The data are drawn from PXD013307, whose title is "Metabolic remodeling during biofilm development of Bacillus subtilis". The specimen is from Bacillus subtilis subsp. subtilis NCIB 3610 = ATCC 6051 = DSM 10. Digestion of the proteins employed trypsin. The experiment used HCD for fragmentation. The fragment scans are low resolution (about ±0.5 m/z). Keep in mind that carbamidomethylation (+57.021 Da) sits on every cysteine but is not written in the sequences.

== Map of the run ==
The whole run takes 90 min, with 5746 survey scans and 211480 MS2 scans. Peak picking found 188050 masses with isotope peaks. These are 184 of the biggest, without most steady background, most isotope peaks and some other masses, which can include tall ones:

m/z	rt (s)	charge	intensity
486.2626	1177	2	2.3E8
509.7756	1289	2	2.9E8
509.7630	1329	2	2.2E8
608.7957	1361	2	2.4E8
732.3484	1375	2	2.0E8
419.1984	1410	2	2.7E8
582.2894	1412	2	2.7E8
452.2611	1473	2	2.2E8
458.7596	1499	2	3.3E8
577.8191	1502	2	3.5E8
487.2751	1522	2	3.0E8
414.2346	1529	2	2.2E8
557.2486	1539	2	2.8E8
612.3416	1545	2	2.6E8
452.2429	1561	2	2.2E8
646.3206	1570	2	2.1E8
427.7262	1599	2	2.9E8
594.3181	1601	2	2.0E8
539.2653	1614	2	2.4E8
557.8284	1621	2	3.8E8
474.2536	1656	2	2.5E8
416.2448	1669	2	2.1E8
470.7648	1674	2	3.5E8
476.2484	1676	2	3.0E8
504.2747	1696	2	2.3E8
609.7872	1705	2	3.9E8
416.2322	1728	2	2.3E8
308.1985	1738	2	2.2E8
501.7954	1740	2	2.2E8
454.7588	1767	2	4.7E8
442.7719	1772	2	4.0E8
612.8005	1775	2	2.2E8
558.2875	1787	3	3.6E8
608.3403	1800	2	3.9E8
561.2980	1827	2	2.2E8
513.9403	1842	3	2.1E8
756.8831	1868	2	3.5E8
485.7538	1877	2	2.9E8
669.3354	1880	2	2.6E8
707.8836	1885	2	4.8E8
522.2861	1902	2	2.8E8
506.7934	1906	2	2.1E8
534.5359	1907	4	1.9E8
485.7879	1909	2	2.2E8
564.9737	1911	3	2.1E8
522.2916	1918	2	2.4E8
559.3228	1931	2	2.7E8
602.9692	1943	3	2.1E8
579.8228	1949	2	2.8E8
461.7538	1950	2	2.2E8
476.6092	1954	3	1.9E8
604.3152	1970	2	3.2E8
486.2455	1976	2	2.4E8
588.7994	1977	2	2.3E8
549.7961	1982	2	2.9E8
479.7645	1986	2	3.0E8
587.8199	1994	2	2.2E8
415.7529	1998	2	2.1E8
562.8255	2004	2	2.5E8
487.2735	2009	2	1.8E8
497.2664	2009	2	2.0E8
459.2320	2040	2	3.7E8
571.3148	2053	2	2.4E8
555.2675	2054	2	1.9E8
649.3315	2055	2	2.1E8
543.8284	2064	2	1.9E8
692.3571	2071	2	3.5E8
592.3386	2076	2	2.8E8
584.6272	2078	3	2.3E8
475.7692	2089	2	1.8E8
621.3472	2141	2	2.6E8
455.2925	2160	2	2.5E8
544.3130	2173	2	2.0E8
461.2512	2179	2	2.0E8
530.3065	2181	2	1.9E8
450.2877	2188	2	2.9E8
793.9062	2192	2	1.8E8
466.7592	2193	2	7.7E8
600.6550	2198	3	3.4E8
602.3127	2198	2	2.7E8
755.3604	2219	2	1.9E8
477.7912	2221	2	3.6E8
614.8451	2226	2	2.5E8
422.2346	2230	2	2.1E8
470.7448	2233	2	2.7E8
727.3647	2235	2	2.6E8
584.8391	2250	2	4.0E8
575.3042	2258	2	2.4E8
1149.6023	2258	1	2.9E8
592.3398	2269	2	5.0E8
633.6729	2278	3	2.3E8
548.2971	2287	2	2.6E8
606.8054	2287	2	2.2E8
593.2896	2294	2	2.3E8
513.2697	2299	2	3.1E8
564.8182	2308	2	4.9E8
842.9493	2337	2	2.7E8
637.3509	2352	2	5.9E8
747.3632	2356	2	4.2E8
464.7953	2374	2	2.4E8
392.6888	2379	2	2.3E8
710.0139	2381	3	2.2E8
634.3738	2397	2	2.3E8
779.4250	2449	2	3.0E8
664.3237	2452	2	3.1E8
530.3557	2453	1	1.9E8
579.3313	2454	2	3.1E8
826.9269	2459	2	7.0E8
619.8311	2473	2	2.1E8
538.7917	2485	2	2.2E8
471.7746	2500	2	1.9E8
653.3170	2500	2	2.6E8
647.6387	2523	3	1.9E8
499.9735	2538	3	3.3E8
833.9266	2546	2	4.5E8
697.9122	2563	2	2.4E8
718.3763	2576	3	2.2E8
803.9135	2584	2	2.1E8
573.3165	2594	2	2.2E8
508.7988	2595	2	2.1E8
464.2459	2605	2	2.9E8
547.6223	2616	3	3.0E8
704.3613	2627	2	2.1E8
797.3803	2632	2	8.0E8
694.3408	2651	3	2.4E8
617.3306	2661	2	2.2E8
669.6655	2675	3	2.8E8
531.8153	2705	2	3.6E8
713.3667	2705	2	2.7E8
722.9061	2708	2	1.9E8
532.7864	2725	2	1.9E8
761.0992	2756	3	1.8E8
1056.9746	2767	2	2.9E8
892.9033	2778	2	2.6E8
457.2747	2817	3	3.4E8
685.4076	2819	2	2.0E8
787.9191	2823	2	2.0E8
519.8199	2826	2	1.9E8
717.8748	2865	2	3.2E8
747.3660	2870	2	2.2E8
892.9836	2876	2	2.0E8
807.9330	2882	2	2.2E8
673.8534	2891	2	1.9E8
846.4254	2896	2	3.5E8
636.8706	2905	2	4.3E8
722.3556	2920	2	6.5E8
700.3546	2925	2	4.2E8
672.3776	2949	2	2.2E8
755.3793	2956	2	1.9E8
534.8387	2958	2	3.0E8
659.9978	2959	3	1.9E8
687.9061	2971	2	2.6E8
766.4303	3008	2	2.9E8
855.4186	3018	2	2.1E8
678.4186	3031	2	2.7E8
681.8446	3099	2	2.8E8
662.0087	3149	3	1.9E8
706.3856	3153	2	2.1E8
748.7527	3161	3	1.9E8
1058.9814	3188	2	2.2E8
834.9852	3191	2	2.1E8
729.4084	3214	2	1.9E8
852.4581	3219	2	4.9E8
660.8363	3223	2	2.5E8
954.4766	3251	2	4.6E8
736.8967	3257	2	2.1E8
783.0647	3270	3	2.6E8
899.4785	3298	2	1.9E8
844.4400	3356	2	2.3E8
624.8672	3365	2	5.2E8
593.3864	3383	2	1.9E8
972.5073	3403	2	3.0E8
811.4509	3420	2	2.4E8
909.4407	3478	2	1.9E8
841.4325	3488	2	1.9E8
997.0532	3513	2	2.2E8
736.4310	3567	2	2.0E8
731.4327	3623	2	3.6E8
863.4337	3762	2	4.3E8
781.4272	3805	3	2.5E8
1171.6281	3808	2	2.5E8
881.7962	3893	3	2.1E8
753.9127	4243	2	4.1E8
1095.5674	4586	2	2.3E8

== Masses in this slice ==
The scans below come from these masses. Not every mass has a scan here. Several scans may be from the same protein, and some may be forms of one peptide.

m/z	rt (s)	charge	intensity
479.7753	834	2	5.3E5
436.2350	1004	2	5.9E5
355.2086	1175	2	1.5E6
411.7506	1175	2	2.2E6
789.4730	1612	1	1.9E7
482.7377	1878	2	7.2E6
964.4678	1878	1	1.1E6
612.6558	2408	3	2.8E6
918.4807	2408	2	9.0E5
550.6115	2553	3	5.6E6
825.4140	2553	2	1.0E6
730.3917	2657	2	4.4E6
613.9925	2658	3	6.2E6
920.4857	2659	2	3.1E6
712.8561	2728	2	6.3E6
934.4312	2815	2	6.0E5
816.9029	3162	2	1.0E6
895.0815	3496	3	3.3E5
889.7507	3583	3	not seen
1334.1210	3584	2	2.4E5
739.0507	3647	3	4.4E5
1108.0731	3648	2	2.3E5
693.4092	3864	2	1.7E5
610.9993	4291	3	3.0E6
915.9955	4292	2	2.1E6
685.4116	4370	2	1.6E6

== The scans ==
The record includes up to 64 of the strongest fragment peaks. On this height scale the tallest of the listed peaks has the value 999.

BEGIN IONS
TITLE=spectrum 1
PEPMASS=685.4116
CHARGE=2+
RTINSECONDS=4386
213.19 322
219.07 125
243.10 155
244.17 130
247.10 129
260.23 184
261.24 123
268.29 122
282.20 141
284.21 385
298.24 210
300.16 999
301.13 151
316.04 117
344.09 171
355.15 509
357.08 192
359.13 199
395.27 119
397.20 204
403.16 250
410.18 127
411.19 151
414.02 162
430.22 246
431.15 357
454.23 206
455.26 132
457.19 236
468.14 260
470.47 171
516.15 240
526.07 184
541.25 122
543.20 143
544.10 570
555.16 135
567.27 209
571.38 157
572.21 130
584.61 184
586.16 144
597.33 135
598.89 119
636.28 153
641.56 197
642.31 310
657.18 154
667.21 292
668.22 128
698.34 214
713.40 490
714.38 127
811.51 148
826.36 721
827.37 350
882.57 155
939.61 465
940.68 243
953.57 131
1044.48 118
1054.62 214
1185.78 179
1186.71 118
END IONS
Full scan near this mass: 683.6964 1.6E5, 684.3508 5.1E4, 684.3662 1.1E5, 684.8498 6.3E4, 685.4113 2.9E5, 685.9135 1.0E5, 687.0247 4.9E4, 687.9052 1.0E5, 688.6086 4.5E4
Identified fragments: 243.10 is y2-NH3 | 260.23 is y2 | 300.16 is b3 | 359.13 is y3 | 403.16 is a4 | 414.02 is y8++ or b4-NH3 | 430.22 is y4 | 431.15 is b4 | 470.47 is y9++ | 516.15 is a5 | 526.07 is b5-H2O | 543.20 is y5 | 544.10 is b5 | 642.31 is y6 | 657.18 is b6 | 713.40 is y7 | 714.38 is y7 iso1 | 826.36 is y8 | 939.61 is y9 | 940.68 is y9 iso1 | 1185.78 is y11 | 1186.71 is y11 iso1
Candidate: SPDMLIAVLAVLK
Probability correct: 0.99
From: Plipastatin synthase subunit C (ppsC, P39847) (or a close relative)

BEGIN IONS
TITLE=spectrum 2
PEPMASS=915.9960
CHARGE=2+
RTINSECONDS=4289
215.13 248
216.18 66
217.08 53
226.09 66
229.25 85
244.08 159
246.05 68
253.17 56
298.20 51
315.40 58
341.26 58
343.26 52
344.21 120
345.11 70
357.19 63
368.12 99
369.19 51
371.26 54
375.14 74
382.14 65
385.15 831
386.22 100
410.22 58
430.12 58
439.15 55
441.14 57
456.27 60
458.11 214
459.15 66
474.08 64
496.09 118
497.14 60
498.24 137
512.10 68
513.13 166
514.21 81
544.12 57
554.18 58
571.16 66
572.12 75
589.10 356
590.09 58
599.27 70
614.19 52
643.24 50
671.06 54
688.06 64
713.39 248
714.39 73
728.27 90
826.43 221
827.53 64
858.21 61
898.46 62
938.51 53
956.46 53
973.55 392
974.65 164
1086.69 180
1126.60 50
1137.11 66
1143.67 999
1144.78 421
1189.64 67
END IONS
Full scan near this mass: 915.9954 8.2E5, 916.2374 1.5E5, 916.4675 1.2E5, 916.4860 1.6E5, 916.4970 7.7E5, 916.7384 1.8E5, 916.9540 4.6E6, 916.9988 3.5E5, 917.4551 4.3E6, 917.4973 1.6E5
Identified fragments: 215.13 is b2 | 344.21 is b3 | 368.12 is y3-NH3 | 385.15 is y3 | 386.22 is y3 iso1 | 430.12 is a4 | 441.14 is b4-NH3 | 458.11 is b4 | 459.15 is b4 iso1 | 498.24 is y4 | 571.16 is b5-H2O | 572.12 is b5-NH3 | 589.10 is b5 | 590.09 is b5 iso1 | 599.27 is y5 | 713.39 is y6 | 714.39 is y6 iso1 | 728.27 is b7-NH3 | 826.43 is y7 | 827.53 is y7 iso1 | 956.46 is y8-NH3 | 973.55 is y8 | 974.65 is y8 iso1 | 1086.69 is y9 | 1126.60 is y10-NH3 | 1143.67 is y10 | 1144.78 is y10 iso1
Candidate: DVENMVGLFINTIPIR
Probability correct: 0.99
From: Plipastatin synthase subunit C (ppsC, P39847)

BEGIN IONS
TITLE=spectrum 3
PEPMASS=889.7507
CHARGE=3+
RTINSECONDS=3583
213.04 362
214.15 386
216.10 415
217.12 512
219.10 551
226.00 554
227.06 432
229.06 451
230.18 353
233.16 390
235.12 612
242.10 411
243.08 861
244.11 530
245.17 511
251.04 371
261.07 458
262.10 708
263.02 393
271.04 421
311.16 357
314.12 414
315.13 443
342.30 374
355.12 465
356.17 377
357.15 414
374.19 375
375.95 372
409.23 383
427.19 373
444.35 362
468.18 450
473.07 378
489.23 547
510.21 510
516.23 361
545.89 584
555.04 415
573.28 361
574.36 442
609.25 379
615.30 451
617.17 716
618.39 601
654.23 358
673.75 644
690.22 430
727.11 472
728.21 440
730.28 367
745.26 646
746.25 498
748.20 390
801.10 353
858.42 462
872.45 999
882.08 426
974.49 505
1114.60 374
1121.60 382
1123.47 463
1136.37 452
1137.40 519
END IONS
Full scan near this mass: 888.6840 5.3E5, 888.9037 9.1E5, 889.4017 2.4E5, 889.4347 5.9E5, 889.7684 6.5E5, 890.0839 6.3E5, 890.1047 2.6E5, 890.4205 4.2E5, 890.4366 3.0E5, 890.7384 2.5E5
Identified fragments: 617.17 is y6 | 673.75 is y12++ | 690.22 is b6 | 745.26 is y7 | 858.42 is y8 | 872.45 is y15++ | 1136.37 is y10
Candidate: DMNEAEAYSYFPLYDIQAQSALK
Probability correct: 0.90
From: Plipastatin synthase subunit C (ppsC, P39847)

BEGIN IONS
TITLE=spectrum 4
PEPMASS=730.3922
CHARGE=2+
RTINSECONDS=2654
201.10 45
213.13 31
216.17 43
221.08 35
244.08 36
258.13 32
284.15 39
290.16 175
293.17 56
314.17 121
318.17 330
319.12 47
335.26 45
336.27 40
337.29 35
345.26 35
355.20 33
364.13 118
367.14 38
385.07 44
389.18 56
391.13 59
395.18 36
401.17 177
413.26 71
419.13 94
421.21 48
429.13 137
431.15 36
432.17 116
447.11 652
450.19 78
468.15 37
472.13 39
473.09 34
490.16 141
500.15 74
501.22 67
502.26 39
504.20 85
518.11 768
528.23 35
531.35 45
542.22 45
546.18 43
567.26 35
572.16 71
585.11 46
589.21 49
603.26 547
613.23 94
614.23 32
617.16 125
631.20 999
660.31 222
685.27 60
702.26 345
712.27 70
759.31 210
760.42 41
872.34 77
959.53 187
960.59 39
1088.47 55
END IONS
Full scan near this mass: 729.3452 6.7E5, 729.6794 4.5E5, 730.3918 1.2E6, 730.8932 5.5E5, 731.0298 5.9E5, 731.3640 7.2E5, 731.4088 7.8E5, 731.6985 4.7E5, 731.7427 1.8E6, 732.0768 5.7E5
Identified fragments: 258.13 is b3 | 355.20 is b4-NH3 | 391.13 is y3 | 504.20 is y4 | 603.26 is y5 | 660.31 is y6 | 702.26 is y13++ | 759.31 is y7 | 760.42 is y7 iso1 | 959.53 is y9 | 960.59 is y9 iso1 | 1088.47 is y10
Candidate: GVTNESIVGVLSER
Probability correct: 0.99
From: Plipastatin synthase subunit C (ppsC, P39847) (or a close relative)

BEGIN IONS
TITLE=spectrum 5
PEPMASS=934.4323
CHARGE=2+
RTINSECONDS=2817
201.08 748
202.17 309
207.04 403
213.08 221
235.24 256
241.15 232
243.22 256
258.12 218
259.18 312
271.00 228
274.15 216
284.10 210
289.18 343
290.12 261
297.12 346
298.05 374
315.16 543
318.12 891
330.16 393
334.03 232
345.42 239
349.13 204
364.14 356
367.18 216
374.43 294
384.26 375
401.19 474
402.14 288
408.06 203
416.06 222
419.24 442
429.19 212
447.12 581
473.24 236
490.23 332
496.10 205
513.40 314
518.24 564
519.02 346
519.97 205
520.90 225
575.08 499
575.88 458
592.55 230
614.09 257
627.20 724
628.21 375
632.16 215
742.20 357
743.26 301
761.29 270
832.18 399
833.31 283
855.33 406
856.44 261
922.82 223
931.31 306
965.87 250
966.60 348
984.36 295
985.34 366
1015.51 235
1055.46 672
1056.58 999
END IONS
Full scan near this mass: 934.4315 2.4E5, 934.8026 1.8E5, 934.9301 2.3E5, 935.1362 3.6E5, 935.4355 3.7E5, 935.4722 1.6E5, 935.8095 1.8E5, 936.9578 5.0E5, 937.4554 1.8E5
Identified fragments: 207.04 is a2 | 235.24 is b2 | 274.15 is b3-H2O | 349.13 is b4 | 408.06 is a5 | 496.10 is y4 | 627.20 is y5 | 628.21 is y5 iso1 | 632.16 is b7-H2O | 742.20 is y6 | 855.33 is y7 | 856.44 is y7 iso1 | 984.36 is y8 | 1055.46 is y9
Candidate: FSGGSLTYAELDMYASR
Probability correct: 0.99
From: Plipastatin synthase subunit C (ppsC, P39847) (or a close relative)

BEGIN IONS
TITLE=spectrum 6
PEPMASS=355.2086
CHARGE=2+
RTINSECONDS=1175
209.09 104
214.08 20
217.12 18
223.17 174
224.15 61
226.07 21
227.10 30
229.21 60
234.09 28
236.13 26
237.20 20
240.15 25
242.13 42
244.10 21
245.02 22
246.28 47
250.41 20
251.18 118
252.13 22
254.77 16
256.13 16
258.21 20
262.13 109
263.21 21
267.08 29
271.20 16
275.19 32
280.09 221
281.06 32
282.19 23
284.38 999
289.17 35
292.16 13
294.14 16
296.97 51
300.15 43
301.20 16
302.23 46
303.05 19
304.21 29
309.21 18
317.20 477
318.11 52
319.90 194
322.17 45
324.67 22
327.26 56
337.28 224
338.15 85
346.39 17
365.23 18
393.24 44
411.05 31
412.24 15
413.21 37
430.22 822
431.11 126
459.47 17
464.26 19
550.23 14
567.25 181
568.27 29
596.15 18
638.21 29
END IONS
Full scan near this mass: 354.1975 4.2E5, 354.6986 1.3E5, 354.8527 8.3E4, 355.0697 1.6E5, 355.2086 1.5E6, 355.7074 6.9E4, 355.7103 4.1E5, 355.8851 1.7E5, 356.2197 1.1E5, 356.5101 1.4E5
Identified fragments: 246.28 is y2 | 262.13 is b3-H2O | 280.09 is b3 | 284.38 is y5++ | 300.15 is y3-NH3 | 317.20 is y3 | 319.90 is y6++ | 393.24 is b4 | 413.21 is y4-NH3 | 430.22 is y4 | 431.11 is y4 iso1 | 567.25 is y5 | 568.27 is y5 iso1
Candidate: AAHLAAR
Probability correct: 0.99
From: Plipastatin synthase subunit C (ppsC, P39847) (or a close relative)

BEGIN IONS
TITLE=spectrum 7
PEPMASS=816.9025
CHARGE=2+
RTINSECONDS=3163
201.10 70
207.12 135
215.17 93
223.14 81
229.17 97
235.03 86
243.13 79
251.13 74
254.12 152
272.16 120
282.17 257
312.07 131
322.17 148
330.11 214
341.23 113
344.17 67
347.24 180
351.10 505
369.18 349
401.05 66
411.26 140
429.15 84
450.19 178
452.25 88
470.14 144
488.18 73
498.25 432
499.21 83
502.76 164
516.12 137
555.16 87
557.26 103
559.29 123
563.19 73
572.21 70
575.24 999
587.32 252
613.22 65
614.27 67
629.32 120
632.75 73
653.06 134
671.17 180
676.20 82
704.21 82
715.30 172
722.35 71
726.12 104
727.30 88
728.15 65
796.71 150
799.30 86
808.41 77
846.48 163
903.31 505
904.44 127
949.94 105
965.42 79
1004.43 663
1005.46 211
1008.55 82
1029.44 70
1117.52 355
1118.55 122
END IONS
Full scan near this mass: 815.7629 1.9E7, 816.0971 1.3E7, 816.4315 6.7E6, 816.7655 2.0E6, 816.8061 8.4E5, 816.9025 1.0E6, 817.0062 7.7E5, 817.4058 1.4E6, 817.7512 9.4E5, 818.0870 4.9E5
Identified fragments: 254.12 is a3 | 282.17 is b3 | 322.17 is y2 | 341.23 is a4 | 351.10 is b4-H2O | 369.18 is b4 | 450.19 is y3 | 452.25 is y7++ | 488.18 is a5 | 498.25 is b5-H2O | 502.76 is y8++ | 516.12 is b5 | 559.29 is y9++ | 587.32 is y4 | 629.32 is b6 | 632.75 is y10++ | 715.30 is y5 | 726.12 is y12++ | 846.48 is y6 | 903.31 is y7 | 904.44 is y7 iso1 | 1004.43 is y8 | 1005.46 is y8 iso1 | 1029.44 is b10-NH3 | 1117.52 is y9 | 1118.55 is y9 iso1
Candidate: [Gln->pyro-Glu]-QAVSFLTGMQHQFR
Probability correct: 0.99
From: Plipastatin synthase subunit C (ppsC, P39847)

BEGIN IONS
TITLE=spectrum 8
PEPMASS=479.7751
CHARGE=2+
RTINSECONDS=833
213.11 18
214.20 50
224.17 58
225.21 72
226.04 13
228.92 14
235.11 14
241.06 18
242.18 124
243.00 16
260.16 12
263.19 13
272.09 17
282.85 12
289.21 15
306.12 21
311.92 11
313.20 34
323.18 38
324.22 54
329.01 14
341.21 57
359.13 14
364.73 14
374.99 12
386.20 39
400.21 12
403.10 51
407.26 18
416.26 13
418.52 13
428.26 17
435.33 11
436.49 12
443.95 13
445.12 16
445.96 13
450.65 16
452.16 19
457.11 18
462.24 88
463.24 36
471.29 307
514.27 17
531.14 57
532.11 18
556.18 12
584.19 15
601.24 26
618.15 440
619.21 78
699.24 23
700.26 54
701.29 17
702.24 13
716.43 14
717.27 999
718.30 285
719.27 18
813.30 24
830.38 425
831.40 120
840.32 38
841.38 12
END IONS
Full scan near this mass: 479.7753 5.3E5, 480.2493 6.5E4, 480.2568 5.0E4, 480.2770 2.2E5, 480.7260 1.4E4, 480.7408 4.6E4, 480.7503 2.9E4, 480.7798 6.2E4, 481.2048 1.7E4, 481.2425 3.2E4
Identified fragments: 214.20 is a2 | 224.17 is b2-H2O | 225.21 is b2-NH3 | 242.18 is b2 | 313.20 is a3 | 323.18 is b3-H2O | 324.22 is b3-NH3 | 341.21 is b3 | 386.20 is y3-NH3 | 403.10 is y3 | 531.14 is y4 | 532.11 is y4 iso1 | 601.24 is y5-NH3 | 618.15 is y5 | 619.21 is y5 iso1 | 699.24 is y6-H2O | 700.26 is y6-NH3 | 701.29 is y6-NH3 iso1 | 717.27 is y6 | 718.30 is y6 iso1 | 813.30 is y7-NH3 | 830.38 is y7 | 831.40 is y7 iso1
Candidate: KIVSQNNR
Probability correct: 0.99
From: Plipastatin synthase subunit C (ppsC, P39847)

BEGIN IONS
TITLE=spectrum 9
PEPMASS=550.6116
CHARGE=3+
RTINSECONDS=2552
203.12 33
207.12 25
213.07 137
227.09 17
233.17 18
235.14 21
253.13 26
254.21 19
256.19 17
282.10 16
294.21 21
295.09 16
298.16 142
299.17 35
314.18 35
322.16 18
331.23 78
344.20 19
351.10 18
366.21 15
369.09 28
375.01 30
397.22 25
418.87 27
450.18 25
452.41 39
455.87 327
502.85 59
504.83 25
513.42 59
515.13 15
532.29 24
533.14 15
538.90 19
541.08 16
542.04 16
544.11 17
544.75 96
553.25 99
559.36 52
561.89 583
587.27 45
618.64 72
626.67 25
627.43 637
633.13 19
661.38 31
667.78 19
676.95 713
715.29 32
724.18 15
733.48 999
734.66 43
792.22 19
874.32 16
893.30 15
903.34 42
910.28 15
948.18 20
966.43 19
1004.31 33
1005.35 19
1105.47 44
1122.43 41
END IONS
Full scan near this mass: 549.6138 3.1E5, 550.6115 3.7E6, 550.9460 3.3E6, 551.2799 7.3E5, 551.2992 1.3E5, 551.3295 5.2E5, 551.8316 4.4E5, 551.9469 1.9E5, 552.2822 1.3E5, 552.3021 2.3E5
Relative to scan 7, this peptide measures about 17.02 Da heavier. Recurring here: scan 7's y3, y4, y5, y7, y7++, y8, y8++ and y9++.
Identified fragments: 294.21 is y4++ | 369.09 is b4-NH3 | 450.18 is y3 | 452.41 is y7++ | 502.85 is y8++ | 532.29 is b10++ | 544.75 is precursor-H2O+++ | 559.36 is y9++ | 587.27 is y4 | 715.29 is y5 | 903.34 is y7 | 1004.31 is y8 | 1005.35 is y8 iso1
Candidate: QAVSFLTGMQHQFR
Probability correct: 0.90
From: Plipastatin synthase subunit C (ppsC, P39847)

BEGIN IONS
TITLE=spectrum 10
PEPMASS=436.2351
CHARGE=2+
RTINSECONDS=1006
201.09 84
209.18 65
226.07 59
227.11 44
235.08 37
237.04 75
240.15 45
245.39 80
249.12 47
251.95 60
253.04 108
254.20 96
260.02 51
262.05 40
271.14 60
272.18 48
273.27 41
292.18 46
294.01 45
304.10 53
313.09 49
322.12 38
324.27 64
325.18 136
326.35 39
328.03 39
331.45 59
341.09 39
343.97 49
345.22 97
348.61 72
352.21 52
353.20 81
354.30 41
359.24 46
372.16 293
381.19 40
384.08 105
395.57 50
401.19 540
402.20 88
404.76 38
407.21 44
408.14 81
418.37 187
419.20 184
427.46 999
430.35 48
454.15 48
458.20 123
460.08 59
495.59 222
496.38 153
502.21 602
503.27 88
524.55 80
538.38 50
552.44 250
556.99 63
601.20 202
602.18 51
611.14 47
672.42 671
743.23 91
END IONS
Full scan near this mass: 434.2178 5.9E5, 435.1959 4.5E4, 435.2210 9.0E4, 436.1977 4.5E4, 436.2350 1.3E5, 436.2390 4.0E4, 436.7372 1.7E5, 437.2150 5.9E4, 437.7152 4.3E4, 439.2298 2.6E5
Identified fragments: 253.04 is b3-H2O | 271.14 is b3 | 304.10 is y2 | 352.21 is b4-H2O | 353.20 is b4-NH3 | 372.16 is y7++ | 384.08 is y3-NH3 | 401.19 is y3 | 402.20 is y3 iso1 | 427.46 is precursor-H2O++ | 454.15 is b5-NH3 | 502.21 is y4 | 503.27 is y4 iso1 | 601.20 is y5 | 602.18 is y5 iso1 | 672.42 is y6 | 743.23 is y7
Candidate: QAAVTPER
Probability correct: 0.95
From: Plipastatin synthase subunit C (ppsC, P39847)

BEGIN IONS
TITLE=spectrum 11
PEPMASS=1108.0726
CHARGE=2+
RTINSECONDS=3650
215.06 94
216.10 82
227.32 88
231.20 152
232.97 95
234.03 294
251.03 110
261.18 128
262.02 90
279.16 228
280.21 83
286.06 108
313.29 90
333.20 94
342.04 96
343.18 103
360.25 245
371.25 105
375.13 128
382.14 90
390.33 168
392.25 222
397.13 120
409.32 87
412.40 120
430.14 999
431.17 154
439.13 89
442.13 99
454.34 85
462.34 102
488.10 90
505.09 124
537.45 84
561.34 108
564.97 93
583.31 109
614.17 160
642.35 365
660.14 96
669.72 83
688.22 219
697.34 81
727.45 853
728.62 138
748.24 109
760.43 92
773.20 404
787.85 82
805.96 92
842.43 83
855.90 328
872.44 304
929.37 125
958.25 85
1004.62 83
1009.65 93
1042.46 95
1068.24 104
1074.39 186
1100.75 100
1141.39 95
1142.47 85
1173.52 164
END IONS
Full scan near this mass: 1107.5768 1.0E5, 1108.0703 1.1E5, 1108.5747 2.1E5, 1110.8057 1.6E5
Identified fragments: 234.03 is y2 | 251.03 is a2 | 279.16 is b2 | 333.20 is y3 | 392.25 is b3 | 430.14 is y4 | 431.17 is y4 iso1 | 505.09 is b4 | 614.17 is a5 | 642.35 is b5 | 727.45 is y7 | 728.62 is y7 iso1 | 773.20 is b6 | 842.43 is y8 | 855.90 is y16++ | 872.44 is b7 | 929.37 is y9 | 1042.46 is y10 | 1074.39 is b9 | 1141.39 is y11 | 1142.47 is y11 iso1 | 1173.52 is b10
Candidate: DYLLHMVSDVISDPSLPVSK
Probability correct: 0.99
From: Plipastatin synthase subunit C (ppsC, P39847)

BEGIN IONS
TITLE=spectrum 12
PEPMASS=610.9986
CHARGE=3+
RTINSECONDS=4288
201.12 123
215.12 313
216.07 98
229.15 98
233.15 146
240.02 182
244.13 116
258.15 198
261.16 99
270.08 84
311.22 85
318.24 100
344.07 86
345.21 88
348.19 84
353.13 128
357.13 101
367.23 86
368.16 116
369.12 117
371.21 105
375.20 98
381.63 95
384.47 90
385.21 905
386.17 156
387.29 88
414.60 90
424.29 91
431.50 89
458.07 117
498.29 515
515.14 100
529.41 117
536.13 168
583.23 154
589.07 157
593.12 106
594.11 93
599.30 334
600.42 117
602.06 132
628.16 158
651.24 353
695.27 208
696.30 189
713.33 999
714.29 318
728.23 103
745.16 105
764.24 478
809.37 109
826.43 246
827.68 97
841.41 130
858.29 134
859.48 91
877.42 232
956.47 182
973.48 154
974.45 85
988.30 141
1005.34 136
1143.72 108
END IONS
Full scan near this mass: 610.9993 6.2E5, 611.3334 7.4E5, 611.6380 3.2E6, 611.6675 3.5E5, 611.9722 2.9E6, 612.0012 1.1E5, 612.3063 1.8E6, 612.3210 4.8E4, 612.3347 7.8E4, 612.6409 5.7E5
The same neutral mass as scan 2, at another charge and at about the same time. The peaks in common include that scan's b5, y3, y4, y5, y6, y7, y8 and y10.
Identified fragments: 215.12 is b2 | 270.08 is y2-H2O | 344.07 is b3 | 357.13 is y6++ | 368.16 is y3-NH3 | 385.21 is y3 | 386.17 is y3 iso1 | 458.07 is b4 | 498.29 is y4 | 589.07 is b5 | 599.30 is y5 | 600.42 is y5 iso1 | 713.33 is y6 | 714.29 is y6 iso1 | 728.23 is b7-NH3 | 745.16 is b7 | 809.37 is y7-NH3 or y14++ | 826.43 is y7 | 858.29 is b8 | 859.48 is b8 iso1 | 956.47 is y8-NH3 | 973.48 is y8 | 974.45 is y8 iso1 | 1005.34 is b9 | 1143.72 is y10
Candidate: DVENMVGLFINTIPIR
Probability correct: 0.99
From: Plipastatin synthase subunit C (ppsC, P39847)

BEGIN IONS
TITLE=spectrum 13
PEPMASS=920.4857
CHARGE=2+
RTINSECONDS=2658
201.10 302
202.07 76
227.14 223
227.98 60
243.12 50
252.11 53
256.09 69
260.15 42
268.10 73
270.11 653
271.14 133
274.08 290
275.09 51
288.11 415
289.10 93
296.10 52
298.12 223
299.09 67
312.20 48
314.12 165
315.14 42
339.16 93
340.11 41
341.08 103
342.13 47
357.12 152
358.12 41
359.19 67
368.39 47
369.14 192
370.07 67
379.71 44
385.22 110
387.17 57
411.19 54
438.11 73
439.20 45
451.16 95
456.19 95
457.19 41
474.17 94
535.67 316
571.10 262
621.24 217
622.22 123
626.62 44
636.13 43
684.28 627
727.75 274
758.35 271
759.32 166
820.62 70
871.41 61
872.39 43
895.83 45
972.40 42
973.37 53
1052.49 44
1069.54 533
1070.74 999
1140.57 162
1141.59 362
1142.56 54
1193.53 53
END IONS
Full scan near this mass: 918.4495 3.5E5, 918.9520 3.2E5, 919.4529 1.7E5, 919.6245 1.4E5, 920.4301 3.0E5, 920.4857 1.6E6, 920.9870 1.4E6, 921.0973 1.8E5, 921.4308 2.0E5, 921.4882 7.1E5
Identified fragments: 201.10 is b2 | 260.15 is a3 | 270.11 is b3-H2O | 288.11 is b3 | 359.19 is a4 | 369.14 is b4-H2O | 370.07 is b4-H2O iso1 | 387.17 is b4 | 451.16 is y3 | 456.19 is b5-H2O | 474.17 is b5 | 535.67 is y9++ | 571.10 is y10++ or b6 | 621.24 is y5 | 684.28 is y12++ | 758.35 is y6 | 759.32 is y6 iso1 | 820.62 is y15++ | 871.41 is y7 | 872.39 is y7 iso1 | 972.40 is y8 | 1052.49 is y9-NH3 | 1069.54 is y9 | 1140.57 is y10
Candidate: TVSVSPEAPTLHGLFER
Probability correct: 0.99
From: Plipastatin synthase subunit C (ppsC, P39847)

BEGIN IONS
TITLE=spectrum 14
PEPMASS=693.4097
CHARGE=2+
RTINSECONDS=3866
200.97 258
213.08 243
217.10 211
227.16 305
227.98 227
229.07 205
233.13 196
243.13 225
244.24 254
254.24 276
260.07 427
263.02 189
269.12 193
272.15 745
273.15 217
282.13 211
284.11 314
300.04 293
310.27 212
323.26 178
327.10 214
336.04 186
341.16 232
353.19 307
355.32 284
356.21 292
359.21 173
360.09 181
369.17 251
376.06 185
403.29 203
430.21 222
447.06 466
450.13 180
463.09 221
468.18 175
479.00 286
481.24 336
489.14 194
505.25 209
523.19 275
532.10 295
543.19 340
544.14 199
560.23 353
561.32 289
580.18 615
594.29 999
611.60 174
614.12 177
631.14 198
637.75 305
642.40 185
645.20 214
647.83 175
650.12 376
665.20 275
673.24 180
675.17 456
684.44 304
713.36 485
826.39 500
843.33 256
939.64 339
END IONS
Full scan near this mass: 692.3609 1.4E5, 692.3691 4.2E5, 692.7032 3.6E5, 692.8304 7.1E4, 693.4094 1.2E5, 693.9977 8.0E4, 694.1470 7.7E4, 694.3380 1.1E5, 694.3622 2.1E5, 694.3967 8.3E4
Compared with scan 1, this peptide measures about 16.00 Da heavier. Shared peaks include that scan's y2, y3, y4, y5, y6, y7, y8 and y9. Shifted by that mass: scan 1's b4 to 447.06, b5 to 560.23, b6 to 673.24.
Identified fragments: 243.13 is y2-NH3 | 260.07 is y2 | 272.15 is a3 | 282.13 is b3-H2O | 300.04 is b3 | 341.16 is y3-H2O | 359.21 is y3 | 430.21 is y4 | 447.06 is b4 | 532.10 is a5 | 543.19 is y5 | 560.23 is b5 | 642.40 is y6 | 650.12 is y12++ | 673.24 is b6 | 684.44 is precursor-H2O++ | 713.36 is y7 | 826.39 is y8 | 843.33 is b8 | 939.64 is y9
Candidate: SPDM[Oxidation]LIAVLAVLK
Probability correct: 0.99
From: Plipastatin synthase subunit C (ppsC, P39847) (or a close relative)

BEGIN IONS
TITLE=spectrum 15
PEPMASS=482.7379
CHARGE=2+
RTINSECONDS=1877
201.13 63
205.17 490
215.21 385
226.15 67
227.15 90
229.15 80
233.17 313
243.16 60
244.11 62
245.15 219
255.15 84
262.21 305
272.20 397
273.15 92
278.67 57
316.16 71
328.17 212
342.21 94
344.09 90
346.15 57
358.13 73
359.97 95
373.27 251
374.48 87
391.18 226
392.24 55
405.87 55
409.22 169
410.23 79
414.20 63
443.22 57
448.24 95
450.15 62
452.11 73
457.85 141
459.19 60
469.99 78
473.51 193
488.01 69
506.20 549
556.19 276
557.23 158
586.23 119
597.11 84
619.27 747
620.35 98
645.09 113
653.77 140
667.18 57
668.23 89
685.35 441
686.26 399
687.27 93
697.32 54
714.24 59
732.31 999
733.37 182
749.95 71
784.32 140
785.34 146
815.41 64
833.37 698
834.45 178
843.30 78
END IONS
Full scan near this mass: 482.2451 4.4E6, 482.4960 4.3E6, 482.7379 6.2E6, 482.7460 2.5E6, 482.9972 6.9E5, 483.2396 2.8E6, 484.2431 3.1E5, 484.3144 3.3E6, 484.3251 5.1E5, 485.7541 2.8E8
Identified fragments: 205.17 is a2 | 233.17 is b2 | 244.11 is y2-H2O | 245.15 is y2-NH3 | 262.21 is y2 | 328.17 is b3-H2O | 346.15 is b3 | 391.18 is y3 | 392.24 is y3 iso1 | 459.19 is b4 | 506.20 is y4 | 556.19 is b5-H2O | 619.27 is y5 | 620.35 is y5 iso1 | 685.35 is b6-H2O | 732.31 is y6 | 733.37 is y6 iso1 | 815.41 is y7-H2O | 833.37 is y7 | 834.45 is y7 iso1
Candidate: MTLLDEDK
Probability correct: 0.99
From: Plipastatin synthase subunit C (ppsC, P39847)

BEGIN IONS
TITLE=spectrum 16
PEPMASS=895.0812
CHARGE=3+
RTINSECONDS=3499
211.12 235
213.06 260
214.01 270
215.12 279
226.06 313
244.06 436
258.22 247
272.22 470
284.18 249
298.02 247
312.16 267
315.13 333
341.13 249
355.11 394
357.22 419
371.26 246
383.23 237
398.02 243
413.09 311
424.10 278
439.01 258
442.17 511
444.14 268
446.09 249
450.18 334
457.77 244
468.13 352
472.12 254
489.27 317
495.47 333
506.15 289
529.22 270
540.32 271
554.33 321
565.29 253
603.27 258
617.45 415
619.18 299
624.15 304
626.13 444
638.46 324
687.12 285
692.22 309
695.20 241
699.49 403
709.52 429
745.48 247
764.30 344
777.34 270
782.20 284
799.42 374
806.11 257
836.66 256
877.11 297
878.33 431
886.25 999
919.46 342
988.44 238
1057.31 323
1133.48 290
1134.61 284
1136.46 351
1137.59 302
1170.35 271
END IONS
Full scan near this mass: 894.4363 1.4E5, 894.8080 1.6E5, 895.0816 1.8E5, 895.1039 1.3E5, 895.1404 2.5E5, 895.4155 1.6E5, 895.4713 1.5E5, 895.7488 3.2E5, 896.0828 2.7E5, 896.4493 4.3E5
Relative to scan 3, this peptide measures about 15.99 Da heavier. Shared peaks include that scan's y6, y7 and y10.
Identified fragments: 506.15 is b4 | 529.22 is y5-NH3 | 617.45 is y6 | 745.48 is y7 | 777.34 is b7 | 1133.48 is b19++ | 1136.46 is y10 | 1137.59 is y10 iso1
Candidate: DM[Oxidation]NEAEAYSYFPLYDIQAQSALK
Probability correct: 0.60
From: Plipastatin synthase subunit C (ppsC, P39847), if the peptide is right

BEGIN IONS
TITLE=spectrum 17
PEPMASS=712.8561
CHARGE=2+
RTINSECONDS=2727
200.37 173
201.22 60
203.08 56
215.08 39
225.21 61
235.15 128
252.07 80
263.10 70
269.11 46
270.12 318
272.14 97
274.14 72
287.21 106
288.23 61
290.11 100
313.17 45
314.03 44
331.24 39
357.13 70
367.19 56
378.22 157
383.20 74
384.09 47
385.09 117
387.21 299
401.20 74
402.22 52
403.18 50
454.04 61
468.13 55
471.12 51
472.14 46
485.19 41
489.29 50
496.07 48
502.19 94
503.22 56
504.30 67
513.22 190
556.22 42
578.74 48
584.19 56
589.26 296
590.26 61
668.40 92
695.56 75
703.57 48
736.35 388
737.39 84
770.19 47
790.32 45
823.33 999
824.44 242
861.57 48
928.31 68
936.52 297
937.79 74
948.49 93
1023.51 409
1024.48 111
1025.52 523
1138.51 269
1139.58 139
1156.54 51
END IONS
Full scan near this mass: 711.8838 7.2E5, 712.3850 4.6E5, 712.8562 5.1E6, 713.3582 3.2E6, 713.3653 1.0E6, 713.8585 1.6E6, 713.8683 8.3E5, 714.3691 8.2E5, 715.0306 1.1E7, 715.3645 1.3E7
Identified fragments: 269.11 is b3-H2O | 270.12 is b3-NH3 | 274.14 is y2 | 287.21 is b3 | 385.09 is b4-NH3 | 387.21 is y3 | 471.12 is b5-H2O | 485.19 is y4-NH3 | 502.19 is y4 | 584.19 is b6-H2O | 589.26 is y5 | 590.26 is y5 iso1 | 668.40 is y12-H2O++ | 736.35 is y6 | 737.39 is y6 iso1 | 823.33 is y7 | 824.44 is y7 iso1 | 936.52 is y8 | 1023.51 is y9 | 1024.48 is y9 iso1 | 1138.51 is y10 | 1139.58 is y10 iso1
Candidate: AQSDSLSFSDLVR
Probability correct: 0.99
From: Plipastatin synthase subunit C (ppsC, P39847)

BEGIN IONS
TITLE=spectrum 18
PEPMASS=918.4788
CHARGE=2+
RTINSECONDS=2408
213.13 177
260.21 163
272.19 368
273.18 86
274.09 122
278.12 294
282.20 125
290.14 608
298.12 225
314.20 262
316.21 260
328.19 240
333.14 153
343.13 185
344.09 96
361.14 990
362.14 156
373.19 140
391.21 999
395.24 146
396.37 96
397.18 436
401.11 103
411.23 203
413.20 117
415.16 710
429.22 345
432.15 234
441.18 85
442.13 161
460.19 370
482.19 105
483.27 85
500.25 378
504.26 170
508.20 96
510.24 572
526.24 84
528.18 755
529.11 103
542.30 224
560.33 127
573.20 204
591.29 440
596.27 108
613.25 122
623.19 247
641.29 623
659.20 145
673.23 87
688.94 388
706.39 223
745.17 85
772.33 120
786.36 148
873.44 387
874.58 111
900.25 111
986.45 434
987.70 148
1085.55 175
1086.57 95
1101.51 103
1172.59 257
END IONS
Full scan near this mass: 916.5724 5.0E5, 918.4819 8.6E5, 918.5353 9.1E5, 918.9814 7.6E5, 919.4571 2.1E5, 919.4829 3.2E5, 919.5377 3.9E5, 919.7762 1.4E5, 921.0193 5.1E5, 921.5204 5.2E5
Identified fragments: 260.21 is y2 | 290.14 is b3 | 333.14 is a4 | 343.13 is b4-H2O | 361.14 is b4 | 362.14 is b4 iso1 | 432.15 is a5 | 442.13 is b5-H2O | 460.19 is b5 | 573.20 is y5 | 688.94 is y13++ | 786.36 is y7 | 873.44 is y8 | 874.58 is y8 iso1 | 986.45 is y9 | 1085.55 is y10 | 1086.57 is y10 iso1 | 1172.59 is y11
Candidate: SSDAVFGSVISGRPSELK
Probability correct: 0.99
From: Plipastatin synthase subunit C (ppsC, P39847)

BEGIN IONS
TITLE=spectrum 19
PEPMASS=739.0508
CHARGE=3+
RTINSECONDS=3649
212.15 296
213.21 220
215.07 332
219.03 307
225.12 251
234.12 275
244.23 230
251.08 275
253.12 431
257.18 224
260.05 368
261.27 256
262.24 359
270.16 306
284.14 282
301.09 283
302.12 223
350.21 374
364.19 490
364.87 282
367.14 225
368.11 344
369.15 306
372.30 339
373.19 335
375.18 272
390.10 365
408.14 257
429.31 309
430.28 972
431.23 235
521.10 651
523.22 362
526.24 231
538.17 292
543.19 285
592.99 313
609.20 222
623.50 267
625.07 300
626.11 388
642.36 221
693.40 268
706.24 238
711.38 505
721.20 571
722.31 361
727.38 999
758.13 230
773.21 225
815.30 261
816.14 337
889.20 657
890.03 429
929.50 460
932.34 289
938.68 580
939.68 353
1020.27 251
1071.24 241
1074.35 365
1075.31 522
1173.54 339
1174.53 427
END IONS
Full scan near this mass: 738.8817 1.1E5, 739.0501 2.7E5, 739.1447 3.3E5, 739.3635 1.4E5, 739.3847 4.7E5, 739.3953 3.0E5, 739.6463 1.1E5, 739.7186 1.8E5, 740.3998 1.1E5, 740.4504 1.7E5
Same neutral mass as scan 11, at another charge and at about the same time. Recurring here: that scan's b5, b6, b9, b10, y2, y4, y7 and y9.
Identified fragments: 234.12 is y2 | 251.08 is a2 | 364.19 is a3 | 430.28 is y4 | 431.23 is y4 iso1 | 526.24 is y5-NH3 | 543.19 is y5 | 642.36 is b5 | 727.38 is y7 | 773.21 is b6 | 929.50 is y9 | 1074.35 is b9 | 1173.54 is b10
Candidate: DYLLHMVSDVISDPSLPVSK
Probability correct: 0.90
From: Plipastatin synthase subunit C (ppsC, P39847)

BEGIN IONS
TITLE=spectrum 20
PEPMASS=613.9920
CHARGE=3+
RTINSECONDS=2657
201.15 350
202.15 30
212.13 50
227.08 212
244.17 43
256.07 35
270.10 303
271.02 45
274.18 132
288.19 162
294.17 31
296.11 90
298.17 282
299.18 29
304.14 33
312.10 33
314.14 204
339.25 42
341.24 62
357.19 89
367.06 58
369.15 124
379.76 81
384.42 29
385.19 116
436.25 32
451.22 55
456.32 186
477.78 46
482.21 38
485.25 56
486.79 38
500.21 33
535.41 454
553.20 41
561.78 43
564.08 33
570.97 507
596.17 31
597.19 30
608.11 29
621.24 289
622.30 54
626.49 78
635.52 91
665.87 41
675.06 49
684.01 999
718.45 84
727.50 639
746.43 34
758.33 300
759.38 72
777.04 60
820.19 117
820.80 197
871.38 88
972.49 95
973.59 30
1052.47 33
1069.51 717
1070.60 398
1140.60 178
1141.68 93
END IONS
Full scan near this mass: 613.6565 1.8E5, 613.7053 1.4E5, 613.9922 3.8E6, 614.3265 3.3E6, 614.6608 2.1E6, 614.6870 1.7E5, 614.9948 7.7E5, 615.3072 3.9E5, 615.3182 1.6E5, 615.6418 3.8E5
The same neutral mass as scan 13, at another charge and at about the same time. Recurring here: that scan's y6, y7, y8, y9, y9++, y10, y12++ and y15++.
Identified fragments: 201.15 is b2 | 270.10 is b3-H2O | 288.19 is b3 | 304.14 is y2 | 357.19 is y9+++ | 369.15 is b4-H2O | 379.76 is y6++ | 436.25 is y7++ | 451.22 is y3 | 456.32 is y12+++ or b5-H2O | 486.79 is y8++ | 535.41 is y9++ | 553.20 is b6-H2O | 561.78 is y10-H2O++ | 570.97 is y10++ | 621.24 is y5 | 622.30 is y5 iso1 | 635.52 is y11++ | 684.01 is y12++ | 718.45 is y13-H2O++ | 727.50 is y13++ | 758.33 is y6 | 759.38 is y6 iso1 | 777.04 is y14++ | 820.80 is y15++ | 871.38 is y7 | 972.49 is y8 | 973.59 is y8 iso1 | 1052.47 is y9-NH3 | 1069.51 is y9 | 1070.60 is y9 iso1 | 1140.60 is y10 | 1141.68 is y10 iso1
Candidate: TVSVSPEAPTLHGLFER
Probability correct: 0.99
From: Plipastatin synthase subunit C (ppsC, P39847)

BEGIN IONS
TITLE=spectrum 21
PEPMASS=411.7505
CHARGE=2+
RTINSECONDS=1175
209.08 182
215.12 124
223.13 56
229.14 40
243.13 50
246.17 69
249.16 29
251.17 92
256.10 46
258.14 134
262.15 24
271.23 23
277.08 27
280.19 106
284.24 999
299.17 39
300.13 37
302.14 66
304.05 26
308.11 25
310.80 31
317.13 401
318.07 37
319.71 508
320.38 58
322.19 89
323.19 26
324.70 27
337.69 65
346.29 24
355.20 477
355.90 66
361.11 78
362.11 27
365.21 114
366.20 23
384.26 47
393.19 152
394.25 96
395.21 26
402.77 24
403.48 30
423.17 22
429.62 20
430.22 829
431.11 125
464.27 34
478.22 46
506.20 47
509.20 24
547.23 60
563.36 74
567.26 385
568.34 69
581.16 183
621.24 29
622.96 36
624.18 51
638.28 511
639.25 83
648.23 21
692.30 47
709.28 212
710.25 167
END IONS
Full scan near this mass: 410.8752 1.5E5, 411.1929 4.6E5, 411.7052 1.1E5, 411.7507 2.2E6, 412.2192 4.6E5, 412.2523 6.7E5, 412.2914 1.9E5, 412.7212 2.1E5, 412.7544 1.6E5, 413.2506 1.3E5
Compared with scan 6, the neutral mass is about 113.08 Da heavier. The two peak together, so the shorter may have broken off the longer in the ion source. Recurring here: scan 6's y2, y3, y4, y5, y5++ and y6++. Moved by the same mass: that scan's b3 to 393.19 (b4 here), b4 to 506.20 (b5 here).
Identified fragments: 246.17 is y2 | 256.10 is b3 | 284.24 is y5++ | 299.17 is y3-H2O | 317.13 is y3 | 319.71 is y6++ | 355.20 is y7++ | 365.21 is a4 | 393.19 is b4 | 430.22 is y4 | 431.11 is y4 iso1 | 506.20 is b5 | 567.26 is y5 | 568.34 is y5 iso1 | 638.28 is y6 | 639.25 is y6 iso1 | 648.23 is b7 | 692.30 is y7-NH3 | 709.28 is y7
Candidate: LAAHLAAR
Probability correct: 0.99
From: Plipastatin synthase subunit C (ppsC, P39847) (or a close relative)

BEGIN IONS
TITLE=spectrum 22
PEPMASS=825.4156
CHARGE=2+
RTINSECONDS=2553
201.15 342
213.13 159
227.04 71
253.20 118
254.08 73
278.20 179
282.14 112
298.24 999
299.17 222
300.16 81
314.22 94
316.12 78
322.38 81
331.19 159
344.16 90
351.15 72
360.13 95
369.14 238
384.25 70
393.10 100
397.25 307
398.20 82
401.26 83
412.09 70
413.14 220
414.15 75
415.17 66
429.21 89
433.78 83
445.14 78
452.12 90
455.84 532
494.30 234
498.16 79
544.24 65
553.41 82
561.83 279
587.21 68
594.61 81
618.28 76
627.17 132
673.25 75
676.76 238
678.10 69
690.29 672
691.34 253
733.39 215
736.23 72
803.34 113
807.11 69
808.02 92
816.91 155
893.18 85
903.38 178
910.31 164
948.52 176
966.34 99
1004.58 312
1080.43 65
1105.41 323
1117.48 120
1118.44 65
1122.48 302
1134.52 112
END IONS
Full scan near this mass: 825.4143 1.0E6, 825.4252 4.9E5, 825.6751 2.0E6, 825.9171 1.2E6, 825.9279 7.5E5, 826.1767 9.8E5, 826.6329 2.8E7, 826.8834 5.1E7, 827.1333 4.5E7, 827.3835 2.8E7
Identified fragments: 298.24 is b3 | 314.22 is y2-NH3 | 331.19 is y2 | 397.25 is b4 | 398.20 is b4 iso1 | 455.84 is y7++ | 561.83 is y9++ | 618.28 is y10-H2O++ | 627.17 is y10++ | 676.76 is y11++ | 733.39 is y12++ | 910.31 is y7 | 1105.41 is y9-NH3 | 1122.48 is y9
Candidate: AILVMPDTMSMERR
Probability correct: 0.90

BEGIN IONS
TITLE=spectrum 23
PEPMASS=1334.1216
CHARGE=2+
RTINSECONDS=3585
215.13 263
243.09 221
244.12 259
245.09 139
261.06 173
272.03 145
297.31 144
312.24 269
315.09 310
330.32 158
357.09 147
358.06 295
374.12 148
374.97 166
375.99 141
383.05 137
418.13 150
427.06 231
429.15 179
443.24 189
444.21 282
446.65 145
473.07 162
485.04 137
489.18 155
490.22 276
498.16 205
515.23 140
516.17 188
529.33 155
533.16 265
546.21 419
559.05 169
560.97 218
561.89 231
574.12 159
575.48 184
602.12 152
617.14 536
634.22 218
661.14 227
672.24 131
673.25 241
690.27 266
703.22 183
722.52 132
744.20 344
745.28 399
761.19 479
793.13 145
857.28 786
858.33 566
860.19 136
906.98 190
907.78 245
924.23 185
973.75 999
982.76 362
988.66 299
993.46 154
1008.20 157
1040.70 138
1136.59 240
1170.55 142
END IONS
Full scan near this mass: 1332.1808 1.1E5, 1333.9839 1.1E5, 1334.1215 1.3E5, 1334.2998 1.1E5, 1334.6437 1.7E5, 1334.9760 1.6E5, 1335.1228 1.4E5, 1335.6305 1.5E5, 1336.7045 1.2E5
Same neutral mass as scan 3, in a different charge state and at about the same time. Recurring here: that scan's b6, y6, y7 and y10.
Identified fragments: 243.09 is y2-NH3 | 418.13 is y4 | 473.07 is b4-NH3 | 490.22 is b4 | 533.16 is a5 | 546.21 is y5 | 560.97 is b5 | 617.14 is y6 | 672.24 is b6-H2O | 673.25 is b6-NH3 | 690.27 is b6 | 744.20 is b7-NH3 | 745.28 is y7 | 761.19 is b7 | 924.23 is b8 | 973.75 is y9 | 1136.59 is y10
Candidate: DMNEAEAYSYFPLYDIQAQSALK
Probability correct: 0.99
From: Plipastatin synthase subunit C (ppsC, P39847)

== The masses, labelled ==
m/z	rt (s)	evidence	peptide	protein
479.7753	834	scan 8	KIVSQNNR	ppsC
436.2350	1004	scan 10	QAAVTPER	ppsC
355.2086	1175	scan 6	AAHLAAR	ppsC (or a close relative)
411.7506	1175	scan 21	LAAHLAAR	ppsC (or a close relative)
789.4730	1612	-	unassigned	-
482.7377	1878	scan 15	MTLLDEDK	ppsC
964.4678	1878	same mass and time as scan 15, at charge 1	MTLLDEDK	ppsC
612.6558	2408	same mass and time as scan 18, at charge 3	SSDAVFGSVISGRPSELK	ppsC
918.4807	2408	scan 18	SSDAVFGSVISGRPSELK	ppsC
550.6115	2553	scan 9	QAVSFLTGMQHQFR	ppsC
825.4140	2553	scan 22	AILVMPDTMSMERR	-
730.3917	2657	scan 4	GVTNESIVGVLSER	ppsC (or a close relative)
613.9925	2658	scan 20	TVSVSPEAPTLHGLFER	ppsC
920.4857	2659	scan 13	TVSVSPEAPTLHGLFER	ppsC
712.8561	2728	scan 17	AQSDSLSFSDLVR	ppsC
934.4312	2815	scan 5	FSGGSLTYAELDMYASR	ppsC (or a close relative)
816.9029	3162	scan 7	[Gln->pyro-Glu]-QAVSFLTGMQHQFR	ppsC
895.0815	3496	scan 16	DM[Oxidation]NEAEAYSYFPLYDIQAQSALK (uncertain)	ppsC, if the peptide is right
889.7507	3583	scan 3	DMNEAEAYSYFPLYDIQAQSALK	ppsC
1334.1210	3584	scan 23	DMNEAEAYSYFPLYDIQAQSALK	ppsC
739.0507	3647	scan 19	DYLLHMVSDVISDPSLPVSK	ppsC
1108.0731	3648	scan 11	DYLLHMVSDVISDPSLPVSK	ppsC
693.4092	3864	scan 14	SPDM[Oxidation]LIAVLAVLK	ppsC (or a close relative)
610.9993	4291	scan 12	DVENMVGLFINTIPIR	ppsC
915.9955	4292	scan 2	DVENMVGLFINTIPIR	ppsC
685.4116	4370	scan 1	SPDMLIAVLAVLK	ppsC (or a close relative)

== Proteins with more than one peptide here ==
- Scans 1, 2, 3, 4, 5, 6, 7, 8, 9, 10, 11, 12, 13, 14, 15, 17, 18, 19, 20, 21 and 23: 15 peptides of Plipastatin synthase subunit C (ppsC, P39847). These scans cover residues 269-315, 320-342, 418-445, 448-480, 485-536 and 628-641 of its 2555 residues. 5 of the peptides could also come from a close relative. Scan 16 may belong here too.